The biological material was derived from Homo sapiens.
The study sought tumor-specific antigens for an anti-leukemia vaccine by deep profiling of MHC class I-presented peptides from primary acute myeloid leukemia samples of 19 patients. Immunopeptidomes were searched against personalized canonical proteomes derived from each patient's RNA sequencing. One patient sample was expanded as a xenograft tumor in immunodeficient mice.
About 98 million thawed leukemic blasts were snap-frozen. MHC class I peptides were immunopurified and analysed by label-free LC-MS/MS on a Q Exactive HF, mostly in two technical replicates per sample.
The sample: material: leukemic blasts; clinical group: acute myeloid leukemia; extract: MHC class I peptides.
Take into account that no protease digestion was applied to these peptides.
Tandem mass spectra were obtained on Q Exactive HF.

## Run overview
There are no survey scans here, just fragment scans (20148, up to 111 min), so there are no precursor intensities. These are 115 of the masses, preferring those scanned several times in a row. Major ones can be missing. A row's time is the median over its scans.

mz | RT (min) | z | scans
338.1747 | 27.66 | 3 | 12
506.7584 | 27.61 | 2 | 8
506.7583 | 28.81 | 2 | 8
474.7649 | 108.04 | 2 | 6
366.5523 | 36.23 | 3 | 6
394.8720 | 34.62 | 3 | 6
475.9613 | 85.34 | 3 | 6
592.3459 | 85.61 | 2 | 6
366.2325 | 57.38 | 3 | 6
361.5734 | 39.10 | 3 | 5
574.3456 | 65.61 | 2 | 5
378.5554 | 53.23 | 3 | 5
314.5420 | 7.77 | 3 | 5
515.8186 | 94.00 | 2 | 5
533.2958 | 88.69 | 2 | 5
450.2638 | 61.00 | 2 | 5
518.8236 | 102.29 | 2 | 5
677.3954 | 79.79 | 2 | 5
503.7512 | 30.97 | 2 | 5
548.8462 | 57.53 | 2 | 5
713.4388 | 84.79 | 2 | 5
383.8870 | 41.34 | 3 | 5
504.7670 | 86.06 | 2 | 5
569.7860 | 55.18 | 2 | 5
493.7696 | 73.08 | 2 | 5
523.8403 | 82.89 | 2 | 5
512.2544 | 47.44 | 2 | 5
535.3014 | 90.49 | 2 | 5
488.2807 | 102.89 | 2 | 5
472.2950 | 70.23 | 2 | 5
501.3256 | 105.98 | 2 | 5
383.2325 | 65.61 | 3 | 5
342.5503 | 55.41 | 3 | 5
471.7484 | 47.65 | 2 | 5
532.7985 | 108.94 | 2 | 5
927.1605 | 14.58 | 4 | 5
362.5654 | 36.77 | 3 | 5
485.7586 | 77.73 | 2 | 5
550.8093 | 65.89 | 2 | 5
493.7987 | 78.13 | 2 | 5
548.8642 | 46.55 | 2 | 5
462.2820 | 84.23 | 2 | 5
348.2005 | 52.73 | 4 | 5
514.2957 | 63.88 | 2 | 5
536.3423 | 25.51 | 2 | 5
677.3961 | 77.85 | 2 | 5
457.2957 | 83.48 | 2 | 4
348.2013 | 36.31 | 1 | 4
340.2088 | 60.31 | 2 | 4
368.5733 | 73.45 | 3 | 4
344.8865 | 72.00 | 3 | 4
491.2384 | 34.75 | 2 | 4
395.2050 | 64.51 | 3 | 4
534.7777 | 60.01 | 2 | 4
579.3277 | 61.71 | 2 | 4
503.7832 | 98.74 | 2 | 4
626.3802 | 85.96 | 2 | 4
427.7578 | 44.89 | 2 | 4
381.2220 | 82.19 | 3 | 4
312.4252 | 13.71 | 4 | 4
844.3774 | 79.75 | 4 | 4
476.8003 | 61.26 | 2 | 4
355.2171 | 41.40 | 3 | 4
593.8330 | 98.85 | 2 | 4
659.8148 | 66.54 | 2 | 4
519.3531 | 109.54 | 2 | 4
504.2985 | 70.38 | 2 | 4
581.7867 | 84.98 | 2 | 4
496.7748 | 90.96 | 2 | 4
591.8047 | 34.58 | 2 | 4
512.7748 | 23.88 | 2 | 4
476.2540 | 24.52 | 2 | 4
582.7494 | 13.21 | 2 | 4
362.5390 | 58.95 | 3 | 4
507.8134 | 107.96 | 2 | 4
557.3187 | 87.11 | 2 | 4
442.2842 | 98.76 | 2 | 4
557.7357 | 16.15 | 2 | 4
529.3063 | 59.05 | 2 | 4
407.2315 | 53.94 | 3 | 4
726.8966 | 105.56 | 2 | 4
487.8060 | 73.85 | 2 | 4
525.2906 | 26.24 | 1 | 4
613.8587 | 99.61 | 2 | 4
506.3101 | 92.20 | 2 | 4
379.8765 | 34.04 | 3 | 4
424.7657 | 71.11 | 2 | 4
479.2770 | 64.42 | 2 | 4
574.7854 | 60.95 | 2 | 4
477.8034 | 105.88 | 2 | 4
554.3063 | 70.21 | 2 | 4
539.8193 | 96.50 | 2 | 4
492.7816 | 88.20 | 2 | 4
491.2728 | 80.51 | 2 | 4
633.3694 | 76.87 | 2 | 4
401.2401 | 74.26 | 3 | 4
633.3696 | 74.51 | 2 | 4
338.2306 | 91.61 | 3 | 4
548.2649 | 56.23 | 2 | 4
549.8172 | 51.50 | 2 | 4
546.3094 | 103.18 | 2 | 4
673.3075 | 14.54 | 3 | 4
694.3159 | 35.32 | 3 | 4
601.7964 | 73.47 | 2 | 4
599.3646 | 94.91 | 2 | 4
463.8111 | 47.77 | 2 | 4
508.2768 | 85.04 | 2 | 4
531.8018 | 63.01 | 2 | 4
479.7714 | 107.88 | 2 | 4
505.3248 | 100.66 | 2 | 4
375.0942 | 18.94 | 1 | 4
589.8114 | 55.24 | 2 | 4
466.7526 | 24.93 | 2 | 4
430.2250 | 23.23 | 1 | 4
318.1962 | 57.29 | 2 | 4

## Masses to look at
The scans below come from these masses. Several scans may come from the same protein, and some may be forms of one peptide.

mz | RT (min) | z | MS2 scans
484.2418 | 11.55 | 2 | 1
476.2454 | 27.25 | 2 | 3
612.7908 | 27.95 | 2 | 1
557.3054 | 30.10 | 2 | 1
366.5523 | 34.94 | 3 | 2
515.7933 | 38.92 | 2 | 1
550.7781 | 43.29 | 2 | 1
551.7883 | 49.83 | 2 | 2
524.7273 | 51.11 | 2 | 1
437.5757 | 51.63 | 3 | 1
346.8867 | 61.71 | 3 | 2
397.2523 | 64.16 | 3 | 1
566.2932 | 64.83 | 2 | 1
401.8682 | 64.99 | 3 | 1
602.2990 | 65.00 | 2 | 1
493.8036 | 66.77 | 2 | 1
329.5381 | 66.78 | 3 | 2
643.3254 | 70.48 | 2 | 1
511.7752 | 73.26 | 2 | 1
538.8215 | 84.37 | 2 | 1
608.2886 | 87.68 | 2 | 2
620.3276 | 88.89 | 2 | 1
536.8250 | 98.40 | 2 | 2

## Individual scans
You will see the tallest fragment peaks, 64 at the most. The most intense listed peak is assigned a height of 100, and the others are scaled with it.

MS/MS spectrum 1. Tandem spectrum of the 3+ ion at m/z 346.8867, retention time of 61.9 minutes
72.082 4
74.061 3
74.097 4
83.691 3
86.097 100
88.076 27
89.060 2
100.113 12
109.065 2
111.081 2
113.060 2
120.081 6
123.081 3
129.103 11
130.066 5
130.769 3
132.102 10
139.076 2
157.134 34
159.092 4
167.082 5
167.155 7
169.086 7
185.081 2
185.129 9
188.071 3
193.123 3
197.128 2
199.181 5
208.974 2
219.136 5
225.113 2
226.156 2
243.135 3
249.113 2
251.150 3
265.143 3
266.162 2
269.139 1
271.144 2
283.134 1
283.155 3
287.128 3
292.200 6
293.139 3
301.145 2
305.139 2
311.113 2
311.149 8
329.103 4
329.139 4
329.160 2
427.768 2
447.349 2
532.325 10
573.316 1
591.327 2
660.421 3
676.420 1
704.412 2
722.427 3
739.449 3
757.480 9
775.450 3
Putative peptide: ALPPKPRFL
Confidence in the match: high, 99%
Fragment ions: 86.10 immonium L/I, 120.08 immonium F, 132.10 y1, 157.13 a2, 185.13 b2, 226.16 int. PK, 427.77 y7^2+, 532.33 y4, 660.42 y5, 757.48 y6

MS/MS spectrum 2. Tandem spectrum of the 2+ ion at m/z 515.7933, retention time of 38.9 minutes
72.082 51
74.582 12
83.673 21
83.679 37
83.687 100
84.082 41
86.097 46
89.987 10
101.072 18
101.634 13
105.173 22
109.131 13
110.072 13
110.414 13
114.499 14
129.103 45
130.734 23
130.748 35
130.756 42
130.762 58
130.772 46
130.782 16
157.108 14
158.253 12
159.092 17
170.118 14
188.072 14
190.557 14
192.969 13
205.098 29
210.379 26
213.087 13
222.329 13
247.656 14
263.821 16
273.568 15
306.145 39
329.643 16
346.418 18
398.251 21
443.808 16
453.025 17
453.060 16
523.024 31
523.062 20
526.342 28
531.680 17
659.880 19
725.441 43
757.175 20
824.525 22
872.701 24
Putative peptide: RGALKAQTW
Confidence in the match: medium, 80%
Other possibilities: none of these (very low, 20%)
Fragment ions: 84.08 immonium K-17, 86.10 immonium L/I, 101.07 immonium Q, 159.09 immonium W, 205.10 y1, 306.15 y2, 398.25 b4, 526.34 b5, 725.44 b7

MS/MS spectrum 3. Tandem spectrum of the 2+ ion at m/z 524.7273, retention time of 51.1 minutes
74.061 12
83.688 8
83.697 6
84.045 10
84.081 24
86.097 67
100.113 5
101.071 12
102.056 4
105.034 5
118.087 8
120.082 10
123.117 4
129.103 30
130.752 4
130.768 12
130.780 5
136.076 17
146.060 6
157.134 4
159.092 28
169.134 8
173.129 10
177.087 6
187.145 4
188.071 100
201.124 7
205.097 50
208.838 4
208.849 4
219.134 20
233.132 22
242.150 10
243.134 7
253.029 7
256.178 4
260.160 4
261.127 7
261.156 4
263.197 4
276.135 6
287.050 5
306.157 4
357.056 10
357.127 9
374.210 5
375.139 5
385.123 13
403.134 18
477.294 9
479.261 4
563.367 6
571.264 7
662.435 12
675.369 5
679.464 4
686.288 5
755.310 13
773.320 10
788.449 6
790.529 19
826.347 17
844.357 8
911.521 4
Putative peptide: ASFHQDSAW
Confidence in the match: high, 99%
Fragment ions: 84.05 immonium Q-17, 101.07 immonium Q, 120.08 immonium F, 159.09 immonium W, 205.10 y1, 276.14 y2, 571.26 b5, 686.29 b6, 755.31 b7-18, 773.32 b7, 826.35 b8-18, 844.36 b8

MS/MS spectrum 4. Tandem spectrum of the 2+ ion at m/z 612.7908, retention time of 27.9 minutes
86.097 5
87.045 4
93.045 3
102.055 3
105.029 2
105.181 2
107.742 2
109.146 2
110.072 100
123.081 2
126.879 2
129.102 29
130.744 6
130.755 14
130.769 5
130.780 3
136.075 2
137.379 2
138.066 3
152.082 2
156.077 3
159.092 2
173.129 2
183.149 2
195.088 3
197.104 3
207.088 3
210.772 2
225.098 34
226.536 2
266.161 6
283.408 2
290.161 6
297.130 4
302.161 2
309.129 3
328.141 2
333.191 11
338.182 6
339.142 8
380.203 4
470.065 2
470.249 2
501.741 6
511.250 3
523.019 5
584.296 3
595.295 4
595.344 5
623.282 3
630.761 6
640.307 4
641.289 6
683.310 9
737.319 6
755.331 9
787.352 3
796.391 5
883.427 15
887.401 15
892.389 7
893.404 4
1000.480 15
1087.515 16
Putative peptide: HSITSDNHKW
Confidence in the match: high, 99%
Fragment ions: 86.10 immonium L/I, 110.07 immonium H, 159.09 immonium W, 197.10 a2, 207.09 b2-18, 225.10 b2, 266.16 int. HK, 333.19 y2, 338.18 b3, 380.20 int. NHK, 470.25 y3, 501.74 b9-18^2+, 584.30 y4, 623.28 b6-18, 641.29 b6, 737.32 b7-18, 755.33 b7, 887.40 y7, 892.39 b8, 1000.48 y8, 1087.52 y9

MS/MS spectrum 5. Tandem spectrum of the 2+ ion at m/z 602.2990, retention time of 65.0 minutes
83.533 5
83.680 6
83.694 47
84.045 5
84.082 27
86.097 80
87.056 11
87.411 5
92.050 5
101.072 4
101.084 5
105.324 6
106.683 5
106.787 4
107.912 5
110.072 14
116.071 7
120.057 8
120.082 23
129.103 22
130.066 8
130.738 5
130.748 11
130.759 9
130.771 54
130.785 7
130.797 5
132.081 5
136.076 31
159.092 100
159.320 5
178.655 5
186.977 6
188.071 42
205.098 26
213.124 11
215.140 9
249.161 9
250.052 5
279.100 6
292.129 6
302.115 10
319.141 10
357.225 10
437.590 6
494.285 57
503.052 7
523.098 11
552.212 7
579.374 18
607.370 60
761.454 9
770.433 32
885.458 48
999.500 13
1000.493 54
Putative peptide: RTVHLYDNW
Confidence in the match: high, 99%
Fragment ions: 86.10 immonium L/I, 87.06 immonium N, 110.07 immonium H, 136.08 immonium Y, 159.09 immonium W, 205.10 y1, 279.10 int. YD, 302.12 y2-17, 319.14 y2, 357.23 b3, 494.29 b4, 579.37 a5, 607.37 b5, 770.43 b6, 885.46 b7, 999.50 b8

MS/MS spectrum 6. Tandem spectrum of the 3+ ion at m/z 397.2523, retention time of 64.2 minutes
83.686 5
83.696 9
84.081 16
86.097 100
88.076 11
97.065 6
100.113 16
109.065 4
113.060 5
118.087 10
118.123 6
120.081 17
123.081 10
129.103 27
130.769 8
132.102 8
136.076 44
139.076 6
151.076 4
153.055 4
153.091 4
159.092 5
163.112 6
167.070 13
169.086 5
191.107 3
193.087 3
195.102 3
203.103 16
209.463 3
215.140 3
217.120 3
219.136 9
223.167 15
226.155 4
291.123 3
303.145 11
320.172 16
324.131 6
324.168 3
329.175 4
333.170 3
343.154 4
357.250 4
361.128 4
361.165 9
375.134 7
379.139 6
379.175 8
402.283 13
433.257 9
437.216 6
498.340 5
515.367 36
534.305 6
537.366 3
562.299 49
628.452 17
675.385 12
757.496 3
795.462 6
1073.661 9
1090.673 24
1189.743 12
Putative peptide: YRIELLRKV
Confidence in the match: high, 99%
Fragment ions: 84.08 immonium K-17, 86.10 immonium L/I, 118.09 y1, 136.08 immonium Y, 303.15 b2-17, 320.17 b2, 402.28 y3, 433.26 b3, 498.34 y4-17, 515.37 y4, 534.31 a4, 562.30 b4, 628.45 y5, 675.39 b5, 757.50 y6, 1189.74 parent

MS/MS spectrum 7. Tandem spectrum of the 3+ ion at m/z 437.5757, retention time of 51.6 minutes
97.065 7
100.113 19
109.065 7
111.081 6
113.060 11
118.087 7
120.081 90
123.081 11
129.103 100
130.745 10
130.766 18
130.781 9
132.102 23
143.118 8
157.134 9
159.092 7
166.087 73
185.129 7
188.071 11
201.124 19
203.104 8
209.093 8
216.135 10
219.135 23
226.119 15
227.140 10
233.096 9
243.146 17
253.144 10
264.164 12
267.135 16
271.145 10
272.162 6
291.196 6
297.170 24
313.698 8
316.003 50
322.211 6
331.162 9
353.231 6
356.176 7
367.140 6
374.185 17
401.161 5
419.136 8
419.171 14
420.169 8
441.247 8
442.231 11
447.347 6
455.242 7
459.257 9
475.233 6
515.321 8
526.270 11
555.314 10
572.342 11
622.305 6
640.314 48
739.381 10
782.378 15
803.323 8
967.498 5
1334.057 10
Putative peptide: KSKDIVNKMTF
Confidence in the match: high, 99%
Fragment ions: 120.08 immonium F, 166.09 y1, 216.14 b2, 267.14 y2, 331.16 int. SKD, 374.19 int. NKM, 441.25 b4-18, 442.23 b4-17, 459.26 b4, 475.23 int. NKMT, 526.27 y4, 555.31 b5-17, 572.34 b5, 622.31 y5-18, 640.31 y5, 739.38 y6, 967.50 y8

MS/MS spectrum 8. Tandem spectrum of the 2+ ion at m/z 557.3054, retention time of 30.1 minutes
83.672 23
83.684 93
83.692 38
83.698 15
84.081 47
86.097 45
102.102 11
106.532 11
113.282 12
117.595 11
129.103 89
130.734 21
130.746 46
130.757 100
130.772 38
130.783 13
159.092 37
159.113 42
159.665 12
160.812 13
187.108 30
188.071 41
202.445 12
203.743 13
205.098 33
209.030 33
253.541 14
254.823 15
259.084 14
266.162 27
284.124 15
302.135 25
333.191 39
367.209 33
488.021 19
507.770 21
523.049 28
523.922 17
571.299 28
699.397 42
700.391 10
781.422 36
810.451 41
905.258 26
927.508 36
Putative peptide: VSDIKTHKW
Confidence in the match: high, 99%
Fragment ions: 84.08 immonium K-17, 86.10 immonium L/I, 159.09 immonium W, 159.11 a2, 187.11 b2, 205.10 y1, 284.12 b3-18, 302.14 b3, 333.19 y2, 367.21 int. KTH, 507.77 y8^2+, 571.30 y4, 699.40 y5, 781.42 b7, 927.51 y7

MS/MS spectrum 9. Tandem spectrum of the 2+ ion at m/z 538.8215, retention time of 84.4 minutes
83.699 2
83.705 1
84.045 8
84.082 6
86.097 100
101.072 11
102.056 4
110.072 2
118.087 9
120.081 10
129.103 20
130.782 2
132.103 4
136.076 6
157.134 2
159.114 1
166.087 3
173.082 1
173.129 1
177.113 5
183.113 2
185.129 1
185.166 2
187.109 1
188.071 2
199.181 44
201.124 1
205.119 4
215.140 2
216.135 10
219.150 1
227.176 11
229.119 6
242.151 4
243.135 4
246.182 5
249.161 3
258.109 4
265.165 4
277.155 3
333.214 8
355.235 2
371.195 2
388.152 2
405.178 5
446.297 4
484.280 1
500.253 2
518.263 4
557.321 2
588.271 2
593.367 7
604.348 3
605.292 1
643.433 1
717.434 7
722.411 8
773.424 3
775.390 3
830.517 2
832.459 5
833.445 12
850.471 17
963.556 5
Putative peptide: IIQEFLSKV
Confidence in the match: high, 99%
Fragment ions: 84.05 immonium E-18, 84.08 immonium K-17, 86.10 immonium L/I, 101.07 immonium Q, 102.06 immonium E, 118.09 y1, 120.08 immonium F, 173.13 int. LS-28, 183.11 int. LS-18, 199.18 a2, 201.12 int. LS, 215.14 y4-17^2+, 216.14 int. SK, 227.18 b2, 242.15 int. IQ, 246.18 y2, 258.11 int. QE, 333.21 y3, 355.24 b3, 371.20 int. IQE, 405.18 int. QEF, 446.30 y4, 484.28 b4, 518.26 int. IQEF, 593.37 y5, 722.41 y6, 832.46 y7-18, 833.45 y7-17, 850.47 y7, 963.56 y8

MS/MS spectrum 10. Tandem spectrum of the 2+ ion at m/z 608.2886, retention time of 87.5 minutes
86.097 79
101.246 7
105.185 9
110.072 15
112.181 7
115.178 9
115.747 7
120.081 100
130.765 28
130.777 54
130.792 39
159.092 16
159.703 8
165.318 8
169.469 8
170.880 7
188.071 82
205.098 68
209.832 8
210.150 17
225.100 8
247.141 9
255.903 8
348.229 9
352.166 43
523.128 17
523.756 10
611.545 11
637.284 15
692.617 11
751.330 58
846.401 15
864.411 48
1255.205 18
Putative peptide: HSHFQNIFW
Confidence in the match: high, 99%
Fragment ions: 86.10 immonium L/I, 110.07 immonium H, 120.08 immonium F, 159.09 immonium W, 205.10 y1, 225.10 b2, 352.17 y2, 637.28 b5, 751.33 b6, 846.40 b7-18, 864.41 b7

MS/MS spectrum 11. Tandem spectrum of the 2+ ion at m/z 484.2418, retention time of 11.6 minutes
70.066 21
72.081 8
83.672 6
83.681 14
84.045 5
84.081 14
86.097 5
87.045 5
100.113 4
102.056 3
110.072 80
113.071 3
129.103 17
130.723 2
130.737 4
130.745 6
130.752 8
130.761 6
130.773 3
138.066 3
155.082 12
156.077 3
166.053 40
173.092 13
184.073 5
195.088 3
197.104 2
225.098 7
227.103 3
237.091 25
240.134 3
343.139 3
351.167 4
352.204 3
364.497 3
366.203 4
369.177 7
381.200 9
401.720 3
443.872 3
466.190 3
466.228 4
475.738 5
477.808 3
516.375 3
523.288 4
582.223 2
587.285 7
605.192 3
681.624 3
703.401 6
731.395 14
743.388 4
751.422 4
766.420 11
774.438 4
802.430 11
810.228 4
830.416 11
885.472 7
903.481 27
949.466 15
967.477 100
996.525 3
Putative peptide: HSRPPGVAM[+15.9949]
Confidence in the match: high, 99%
Fragment ions: 70.07 immonium P, 72.08 immonium V, 102.06 y1-64, 110.07 immonium H, 166.05 y1, 173.09 y2-64, 197.10 a2, 225.10 b2, 237.09 y2, 366.20 b7^2+, 381.20 b3, 401.72 b8^2+, 523.29 y6-64, 587.29 y6, 703.40 a7, 731.40 b7, 743.39 y7, 766.42 y8-64, 774.44 a8, 802.43 b8, 830.42 y8, 967.48 parent

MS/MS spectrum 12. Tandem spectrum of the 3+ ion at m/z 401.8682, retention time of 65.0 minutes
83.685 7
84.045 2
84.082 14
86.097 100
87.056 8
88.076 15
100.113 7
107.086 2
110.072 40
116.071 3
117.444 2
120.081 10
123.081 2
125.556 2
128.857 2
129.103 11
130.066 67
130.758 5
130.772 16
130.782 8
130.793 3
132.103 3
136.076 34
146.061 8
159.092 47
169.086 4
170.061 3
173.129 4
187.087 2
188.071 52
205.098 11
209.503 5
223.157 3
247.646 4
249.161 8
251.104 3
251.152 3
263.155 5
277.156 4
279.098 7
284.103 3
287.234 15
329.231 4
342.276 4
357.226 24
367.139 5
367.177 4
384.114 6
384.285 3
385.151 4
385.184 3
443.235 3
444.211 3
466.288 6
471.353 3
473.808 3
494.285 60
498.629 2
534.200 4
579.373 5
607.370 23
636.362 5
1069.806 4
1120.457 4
Same neutral mass as scan 5, in a different charge state and at about the same time. Recurring here: scan 5's b3, b4, b5 and y1.
Putative peptide: RTVHLYDNW
Confidence in the match: high, 98%
Fragment ions: 86.10 immonium L/I, 87.06 immonium N, 110.07 immonium H, 136.08 immonium Y, 159.09 immonium W, 187.09 y1-18, 205.10 y1, 223.16 int. HL-28, 247.65 b4^2+, 249.16 int. LY-28, 251.10 int. YD-28, 251.15 int. HL, 277.16 int. LY, 279.10 int. YD, 329.23 a3, 357.23 b3, 443.24 b7^2+, 466.29 a4, 494.29 b4, 579.37 a5, 607.37 b5

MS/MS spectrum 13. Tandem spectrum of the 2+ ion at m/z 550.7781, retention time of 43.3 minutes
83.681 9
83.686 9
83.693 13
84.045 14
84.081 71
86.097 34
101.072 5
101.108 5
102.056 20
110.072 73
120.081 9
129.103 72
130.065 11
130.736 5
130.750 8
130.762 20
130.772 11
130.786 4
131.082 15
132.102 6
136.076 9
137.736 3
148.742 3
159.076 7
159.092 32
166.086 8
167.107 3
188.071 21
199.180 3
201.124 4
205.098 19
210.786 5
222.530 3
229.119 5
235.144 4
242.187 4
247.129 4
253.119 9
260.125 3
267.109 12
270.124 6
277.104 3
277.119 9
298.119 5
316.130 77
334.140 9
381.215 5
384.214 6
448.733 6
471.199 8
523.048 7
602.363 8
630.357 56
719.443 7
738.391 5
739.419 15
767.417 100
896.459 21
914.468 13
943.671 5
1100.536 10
Putative peptide: SATRTLHEW
Confidence in the match: high, 99%
Fragment ions: 84.05 immonium E-18, 86.10 immonium L/I, 102.06 immonium E, 110.07 immonium H, 131.08 a2, 159.08 b2, 159.09 immonium W, 205.10 y1, 260.13 b3, 267.11 int. HE, 316.13 y2-18, 334.14 y2, 384.21 b7^2+, 448.73 b8^2+, 471.20 y3, 602.36 a6, 630.36 b6, 739.42 a7, 767.42 b7, 896.46 b8

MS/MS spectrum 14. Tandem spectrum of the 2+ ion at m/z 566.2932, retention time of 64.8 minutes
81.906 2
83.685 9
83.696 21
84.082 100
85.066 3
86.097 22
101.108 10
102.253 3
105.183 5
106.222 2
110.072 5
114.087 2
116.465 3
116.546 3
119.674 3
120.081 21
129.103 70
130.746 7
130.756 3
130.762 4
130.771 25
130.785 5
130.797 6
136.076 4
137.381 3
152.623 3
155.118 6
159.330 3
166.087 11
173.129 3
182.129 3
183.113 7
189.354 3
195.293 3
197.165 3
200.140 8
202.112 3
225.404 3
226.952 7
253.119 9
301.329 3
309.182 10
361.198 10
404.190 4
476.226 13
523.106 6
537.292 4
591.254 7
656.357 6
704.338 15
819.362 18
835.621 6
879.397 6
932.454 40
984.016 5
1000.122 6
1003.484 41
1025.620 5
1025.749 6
Putative peptide: KALDLDDRW
Confidence in the match: high, 99%
Fragment ions: 84.08 immonium K-17, 86.10 immonium L/I, 101.11 a1, 182.13 b2-18, 183.11 b2-17, 200.14 b2, 361.20 y2, 476.23 y3, 591.25 y4, 656.36 b6, 704.34 y5, 819.36 y6, 932.45 y7, 1003.48 y8

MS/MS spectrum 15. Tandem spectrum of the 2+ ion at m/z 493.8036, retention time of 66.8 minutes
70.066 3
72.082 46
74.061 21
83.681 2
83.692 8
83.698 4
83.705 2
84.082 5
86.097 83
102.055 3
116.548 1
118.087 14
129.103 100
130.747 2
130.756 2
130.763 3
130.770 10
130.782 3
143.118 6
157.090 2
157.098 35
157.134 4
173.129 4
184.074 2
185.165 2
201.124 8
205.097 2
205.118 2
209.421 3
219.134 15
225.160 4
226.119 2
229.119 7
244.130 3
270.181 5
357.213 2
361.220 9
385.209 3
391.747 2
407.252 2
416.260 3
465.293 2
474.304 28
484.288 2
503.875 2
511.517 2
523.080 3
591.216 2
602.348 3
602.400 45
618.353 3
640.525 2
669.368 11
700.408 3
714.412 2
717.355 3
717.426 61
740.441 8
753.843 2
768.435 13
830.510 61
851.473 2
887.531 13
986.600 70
Putative peptide: GVLDKLRSV
Confidence in the match: high, 99%
Fragment ions: 72.08 immonium V, 84.08 immonium K-17, 86.10 immonium L/I, 118.09 y1, 129.10 a2, 157.10 b2, 201.12 int. LD-28, 205.12 y2, 229.12 int. LD, 244.13 int. DK, 270.18 b3, 357.21 a4, 361.22 y3, 385.21 b4, 391.75 b7^2+, 465.29 y8^2+, 474.30 y4, 602.40 y5, 717.43 y6, 830.51 y7, 986.60 parent

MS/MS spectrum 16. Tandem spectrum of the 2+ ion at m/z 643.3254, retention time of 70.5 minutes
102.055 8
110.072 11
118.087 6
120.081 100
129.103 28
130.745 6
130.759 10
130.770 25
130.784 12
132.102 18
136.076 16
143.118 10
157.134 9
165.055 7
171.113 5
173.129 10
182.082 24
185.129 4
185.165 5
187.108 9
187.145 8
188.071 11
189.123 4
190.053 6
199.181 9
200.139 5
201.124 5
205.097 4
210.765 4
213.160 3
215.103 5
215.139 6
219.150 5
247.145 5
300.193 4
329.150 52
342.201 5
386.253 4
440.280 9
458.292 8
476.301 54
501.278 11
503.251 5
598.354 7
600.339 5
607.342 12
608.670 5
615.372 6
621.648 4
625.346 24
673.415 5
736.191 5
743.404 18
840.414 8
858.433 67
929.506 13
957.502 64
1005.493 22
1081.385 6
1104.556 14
Putative peptide: RTKDIEDVFY
Confidence in the match: high, 99%
Fragment ions: 102.06 immonium E, 120.08 immonium F, 136.08 immonium Y, 182.08 y1, 187.11 int. DV-28, 215.10 int. DV, 219.15 int. VF-28, 247.15 int. VF, 329.15 y2, 386.25 b3, 501.28 b4, 743.40 b6, 840.41 b7-18, 858.43 b7, 929.51 a8, 957.50 b8

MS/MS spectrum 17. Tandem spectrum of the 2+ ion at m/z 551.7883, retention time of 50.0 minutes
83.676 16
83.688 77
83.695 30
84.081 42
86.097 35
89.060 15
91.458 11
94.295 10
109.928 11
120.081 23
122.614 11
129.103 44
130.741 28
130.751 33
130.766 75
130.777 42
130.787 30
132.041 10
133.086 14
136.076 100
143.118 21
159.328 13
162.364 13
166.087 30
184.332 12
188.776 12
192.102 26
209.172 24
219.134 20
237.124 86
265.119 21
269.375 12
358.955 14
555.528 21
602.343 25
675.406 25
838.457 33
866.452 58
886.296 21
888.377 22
Putative peptide: YTYRGPKAF
Confidence in the match: high, 98%
Fragment ions: 84.08 immonium K-17, 120.08 immonium F, 136.08 immonium Y, 166.09 y1, 237.12 y2, 265.12 b2, 838.46 y7, 866.45 b7

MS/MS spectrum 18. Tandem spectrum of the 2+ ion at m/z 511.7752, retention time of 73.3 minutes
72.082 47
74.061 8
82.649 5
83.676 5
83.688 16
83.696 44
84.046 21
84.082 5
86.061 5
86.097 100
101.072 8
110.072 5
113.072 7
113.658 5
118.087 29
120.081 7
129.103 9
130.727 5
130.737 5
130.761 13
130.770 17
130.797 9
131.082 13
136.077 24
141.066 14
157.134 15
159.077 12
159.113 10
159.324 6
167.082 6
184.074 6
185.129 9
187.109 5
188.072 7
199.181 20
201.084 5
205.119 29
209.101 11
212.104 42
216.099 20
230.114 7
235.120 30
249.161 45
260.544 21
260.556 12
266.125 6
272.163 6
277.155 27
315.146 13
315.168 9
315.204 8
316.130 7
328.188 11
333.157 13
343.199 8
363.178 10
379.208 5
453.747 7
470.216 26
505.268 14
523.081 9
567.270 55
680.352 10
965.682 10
Putative peptide: GTALLPHQW
Confidence in the match: high, 99%
Fragment ions: 74.06 immonium T, 84.05 immonium Q-17, 86.10 immonium L/I, 101.07 immonium Q, 110.07 immonium H, 131.08 a2, 141.07 b2-18, 159.08 b2, 212.10 b3-18, 230.11 b3, 315.15 y2-18, 315.20 a4, 316.13 y2-17, 333.16 y2, 343.20 b4, 363.18 int. PHQ, 470.22 y3, 567.27 y4, 680.35 y5

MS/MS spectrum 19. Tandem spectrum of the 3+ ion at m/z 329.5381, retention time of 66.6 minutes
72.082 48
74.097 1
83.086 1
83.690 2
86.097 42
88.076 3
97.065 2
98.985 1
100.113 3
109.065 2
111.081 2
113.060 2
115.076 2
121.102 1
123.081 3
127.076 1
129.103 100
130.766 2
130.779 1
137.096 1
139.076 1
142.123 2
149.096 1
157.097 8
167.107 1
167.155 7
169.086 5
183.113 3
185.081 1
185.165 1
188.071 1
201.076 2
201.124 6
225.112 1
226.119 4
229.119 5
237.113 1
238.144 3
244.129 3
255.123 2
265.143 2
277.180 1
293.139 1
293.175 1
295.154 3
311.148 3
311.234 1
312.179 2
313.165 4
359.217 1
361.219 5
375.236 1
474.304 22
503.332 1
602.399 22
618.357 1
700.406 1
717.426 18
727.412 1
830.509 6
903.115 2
Same neutral mass as scan 15, at another charge and at about the same time. Shared peaks include scan 15's b2, y3, y4, y5, y6 and y7.
Putative peptide: GVLDKLRSV
Confidence in the match: high, 99%
Fragment ions: 72.08 immonium V, 86.10 immonium L/I, 129.10 a2, 157.10 b2, 201.12 int. LD-28, 229.12 int. LD, 244.13 int. DK, 359.22 y6^2+, 361.22 y3, 474.30 y4, 602.40 y5, 700.41 y6-17, 717.43 y6, 830.51 y7

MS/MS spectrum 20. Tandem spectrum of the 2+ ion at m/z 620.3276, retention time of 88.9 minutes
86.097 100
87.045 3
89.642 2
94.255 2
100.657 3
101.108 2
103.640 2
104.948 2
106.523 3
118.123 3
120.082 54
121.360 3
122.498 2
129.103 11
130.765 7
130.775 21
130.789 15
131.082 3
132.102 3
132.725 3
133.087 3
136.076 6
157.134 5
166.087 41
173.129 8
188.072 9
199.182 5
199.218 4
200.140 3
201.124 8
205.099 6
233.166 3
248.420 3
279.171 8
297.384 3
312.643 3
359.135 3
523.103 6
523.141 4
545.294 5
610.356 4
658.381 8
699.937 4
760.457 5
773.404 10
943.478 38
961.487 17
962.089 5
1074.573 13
Putative peptide: KSLESLDTSLF
Confidence in the match: high, 98%
Fragment ions: 86.10 immonium L/I, 101.11 a1, 120.08 immonium F, 166.09 y1, 173.13 int. SL-28, 201.12 int. SL, 279.17 y2, 545.29 b5, 658.38 b6, 773.40 b7, 943.48 b9-18, 961.49 b9, 1074.57 b10

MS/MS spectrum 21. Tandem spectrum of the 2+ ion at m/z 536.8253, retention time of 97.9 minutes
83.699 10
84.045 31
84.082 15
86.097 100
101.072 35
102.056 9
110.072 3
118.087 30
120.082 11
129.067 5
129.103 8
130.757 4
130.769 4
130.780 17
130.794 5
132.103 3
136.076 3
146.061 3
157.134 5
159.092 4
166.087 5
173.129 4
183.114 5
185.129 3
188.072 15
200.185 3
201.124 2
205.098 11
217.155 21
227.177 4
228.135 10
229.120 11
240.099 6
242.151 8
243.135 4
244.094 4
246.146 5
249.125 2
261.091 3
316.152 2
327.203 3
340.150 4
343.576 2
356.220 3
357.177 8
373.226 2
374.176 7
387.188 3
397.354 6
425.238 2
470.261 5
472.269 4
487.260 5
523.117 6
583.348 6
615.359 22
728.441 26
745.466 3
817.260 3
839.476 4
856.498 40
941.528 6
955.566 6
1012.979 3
Putative peptide: KIMELLQVV
Confidence in the match: high, 99%
Fragment ions: 84.05 immonium E-18, 84.08 immonium K-17, 86.10 immonium L/I, 101.07 immonium Q, 102.06 immonium E, 118.09 y1, 217.16 y2, 227.18 int. LL, 228.14 int. QV, 242.15 int. LQ, 243.14 int. EL, 261.09 int. ME, 327.20 y3-18, 356.22 int. ELL, 373.23 b3, 374.18 int. IME, 487.26 int. IMEL, 615.36 b5, 728.44 b6, 839.48 b7-17, 856.50 b7, 955.57 b8

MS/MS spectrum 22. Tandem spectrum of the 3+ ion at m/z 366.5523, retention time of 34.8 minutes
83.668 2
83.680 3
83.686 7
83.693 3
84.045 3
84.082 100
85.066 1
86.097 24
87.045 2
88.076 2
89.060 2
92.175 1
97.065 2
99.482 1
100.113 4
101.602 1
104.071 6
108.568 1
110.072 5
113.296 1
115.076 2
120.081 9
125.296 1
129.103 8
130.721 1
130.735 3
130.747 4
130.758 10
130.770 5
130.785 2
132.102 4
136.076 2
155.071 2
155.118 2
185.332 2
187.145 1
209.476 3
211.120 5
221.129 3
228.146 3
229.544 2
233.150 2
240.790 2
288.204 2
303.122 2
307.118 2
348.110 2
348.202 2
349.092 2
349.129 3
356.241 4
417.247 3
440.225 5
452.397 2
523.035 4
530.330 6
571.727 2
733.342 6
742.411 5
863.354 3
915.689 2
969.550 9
Putative peptide: KARPDLERI
Confidence in the match: high, 99%
Fragment ions: 84.05 immonium E-18, 84.08 immonium K-17, 86.10 immonium L/I, 132.10 y1, 288.20 y2, 356.24 b3, 417.25 y3, 530.33 y4, 742.41 y6, 969.55 y8

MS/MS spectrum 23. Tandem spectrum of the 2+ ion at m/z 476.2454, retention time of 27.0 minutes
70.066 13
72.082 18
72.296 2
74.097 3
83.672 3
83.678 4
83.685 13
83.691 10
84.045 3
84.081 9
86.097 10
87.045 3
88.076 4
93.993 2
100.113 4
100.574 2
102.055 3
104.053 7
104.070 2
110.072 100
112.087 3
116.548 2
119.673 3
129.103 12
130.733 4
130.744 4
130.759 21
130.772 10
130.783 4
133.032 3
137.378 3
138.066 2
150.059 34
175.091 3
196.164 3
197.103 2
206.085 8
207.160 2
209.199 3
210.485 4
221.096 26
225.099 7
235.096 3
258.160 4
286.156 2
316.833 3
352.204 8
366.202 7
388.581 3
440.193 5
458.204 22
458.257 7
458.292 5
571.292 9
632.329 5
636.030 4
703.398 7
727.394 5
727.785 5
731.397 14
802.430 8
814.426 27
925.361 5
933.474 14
Compared with scan 11, the neutral mass is about 15.99 Da lighter. Shared peaks include that scan's b2, b7, b7^2+ and b8. Shifted by that mass: scan 11's y1 to 150.06, y2 to 221.10, y6 to 571.29, y7 to 727.39, y8 to 814.43.
Putative peptide: HSRPPGVAM
Confidence in the match: high, 99%
Fragment ions: 70.07 immonium P, 72.08 immonium V, 104.05 immonium M, 110.07 immonium H, 112.09 immonium R-17, 150.06 y1, 197.10 a2, 221.10 y2, 225.10 b2, 366.20 b7^2+, 571.29 y6, 632.33 b6, 703.40 a7, 727.39 y7, 731.40 b7, 802.43 b8, 814.43 y8

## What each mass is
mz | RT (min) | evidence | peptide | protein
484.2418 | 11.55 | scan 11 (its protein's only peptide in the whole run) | HSRPPGVAM[+15.9949] | LYL1 (rests on one peptide)
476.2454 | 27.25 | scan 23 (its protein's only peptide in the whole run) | HSRPPGVAM | LYL1 (rests on one peptide)
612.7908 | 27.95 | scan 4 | HSITSDNHKW | SUPT20H
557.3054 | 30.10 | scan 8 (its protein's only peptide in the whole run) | VSDIKTHKW | PRKACB (rests on one peptide)
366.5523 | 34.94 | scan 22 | KARPDLERI | SAMD1
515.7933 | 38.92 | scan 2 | RGALKAQTW (uncertain) | TPX2, if the peptide is right
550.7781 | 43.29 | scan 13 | SATRTLHEW | CAD
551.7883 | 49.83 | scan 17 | YTYRGPKAF | SF3A3
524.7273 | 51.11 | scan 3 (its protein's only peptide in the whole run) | ASFHQDSAW | BIVM (rests on one peptide)
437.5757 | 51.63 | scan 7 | KSKDIVNKMTF | KIF11
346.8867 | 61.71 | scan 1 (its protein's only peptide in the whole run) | ALPPKPRFL | ZNF217 (rests on one peptide)
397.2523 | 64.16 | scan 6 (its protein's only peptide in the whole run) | YRIELLRKV | CHD6 (or a close relative) (rests on one peptide)
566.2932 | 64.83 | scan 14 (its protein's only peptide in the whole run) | KALDLDDRW | ABRAXAS1 (rests on one peptide)
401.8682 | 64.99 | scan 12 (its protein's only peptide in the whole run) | RTVHLYDNW | ELOVL7 (rests on one peptide)
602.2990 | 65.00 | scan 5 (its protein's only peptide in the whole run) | RTVHLYDNW | ELOVL7 (rests on one peptide)
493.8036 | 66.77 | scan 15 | GVLDKLRSV | ZC3H14
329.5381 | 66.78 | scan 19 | GVLDKLRSV | ZC3H14
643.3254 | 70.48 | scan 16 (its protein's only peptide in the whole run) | RTKDIEDVFY | SRSF1 (rests on one peptide)
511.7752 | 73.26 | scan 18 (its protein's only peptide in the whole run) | GTALLPHQW | ACOT8 (rests on one peptide)
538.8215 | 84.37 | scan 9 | IIQEFLSKV | MSH2
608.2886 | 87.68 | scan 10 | HSHFQNIFW | ELOVL6
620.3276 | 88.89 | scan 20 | KSLESLDTSLF | SF3A3
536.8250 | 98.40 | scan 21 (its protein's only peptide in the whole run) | KIMELLQVV | ANKRD27 (rests on one peptide)

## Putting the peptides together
- Scans 17 and 20: 2 peptides of Splicing factor 3A subunit 3 (SF3A3, Q12874). These scans cover residues 291-301 and 414-422 of its 501 residues.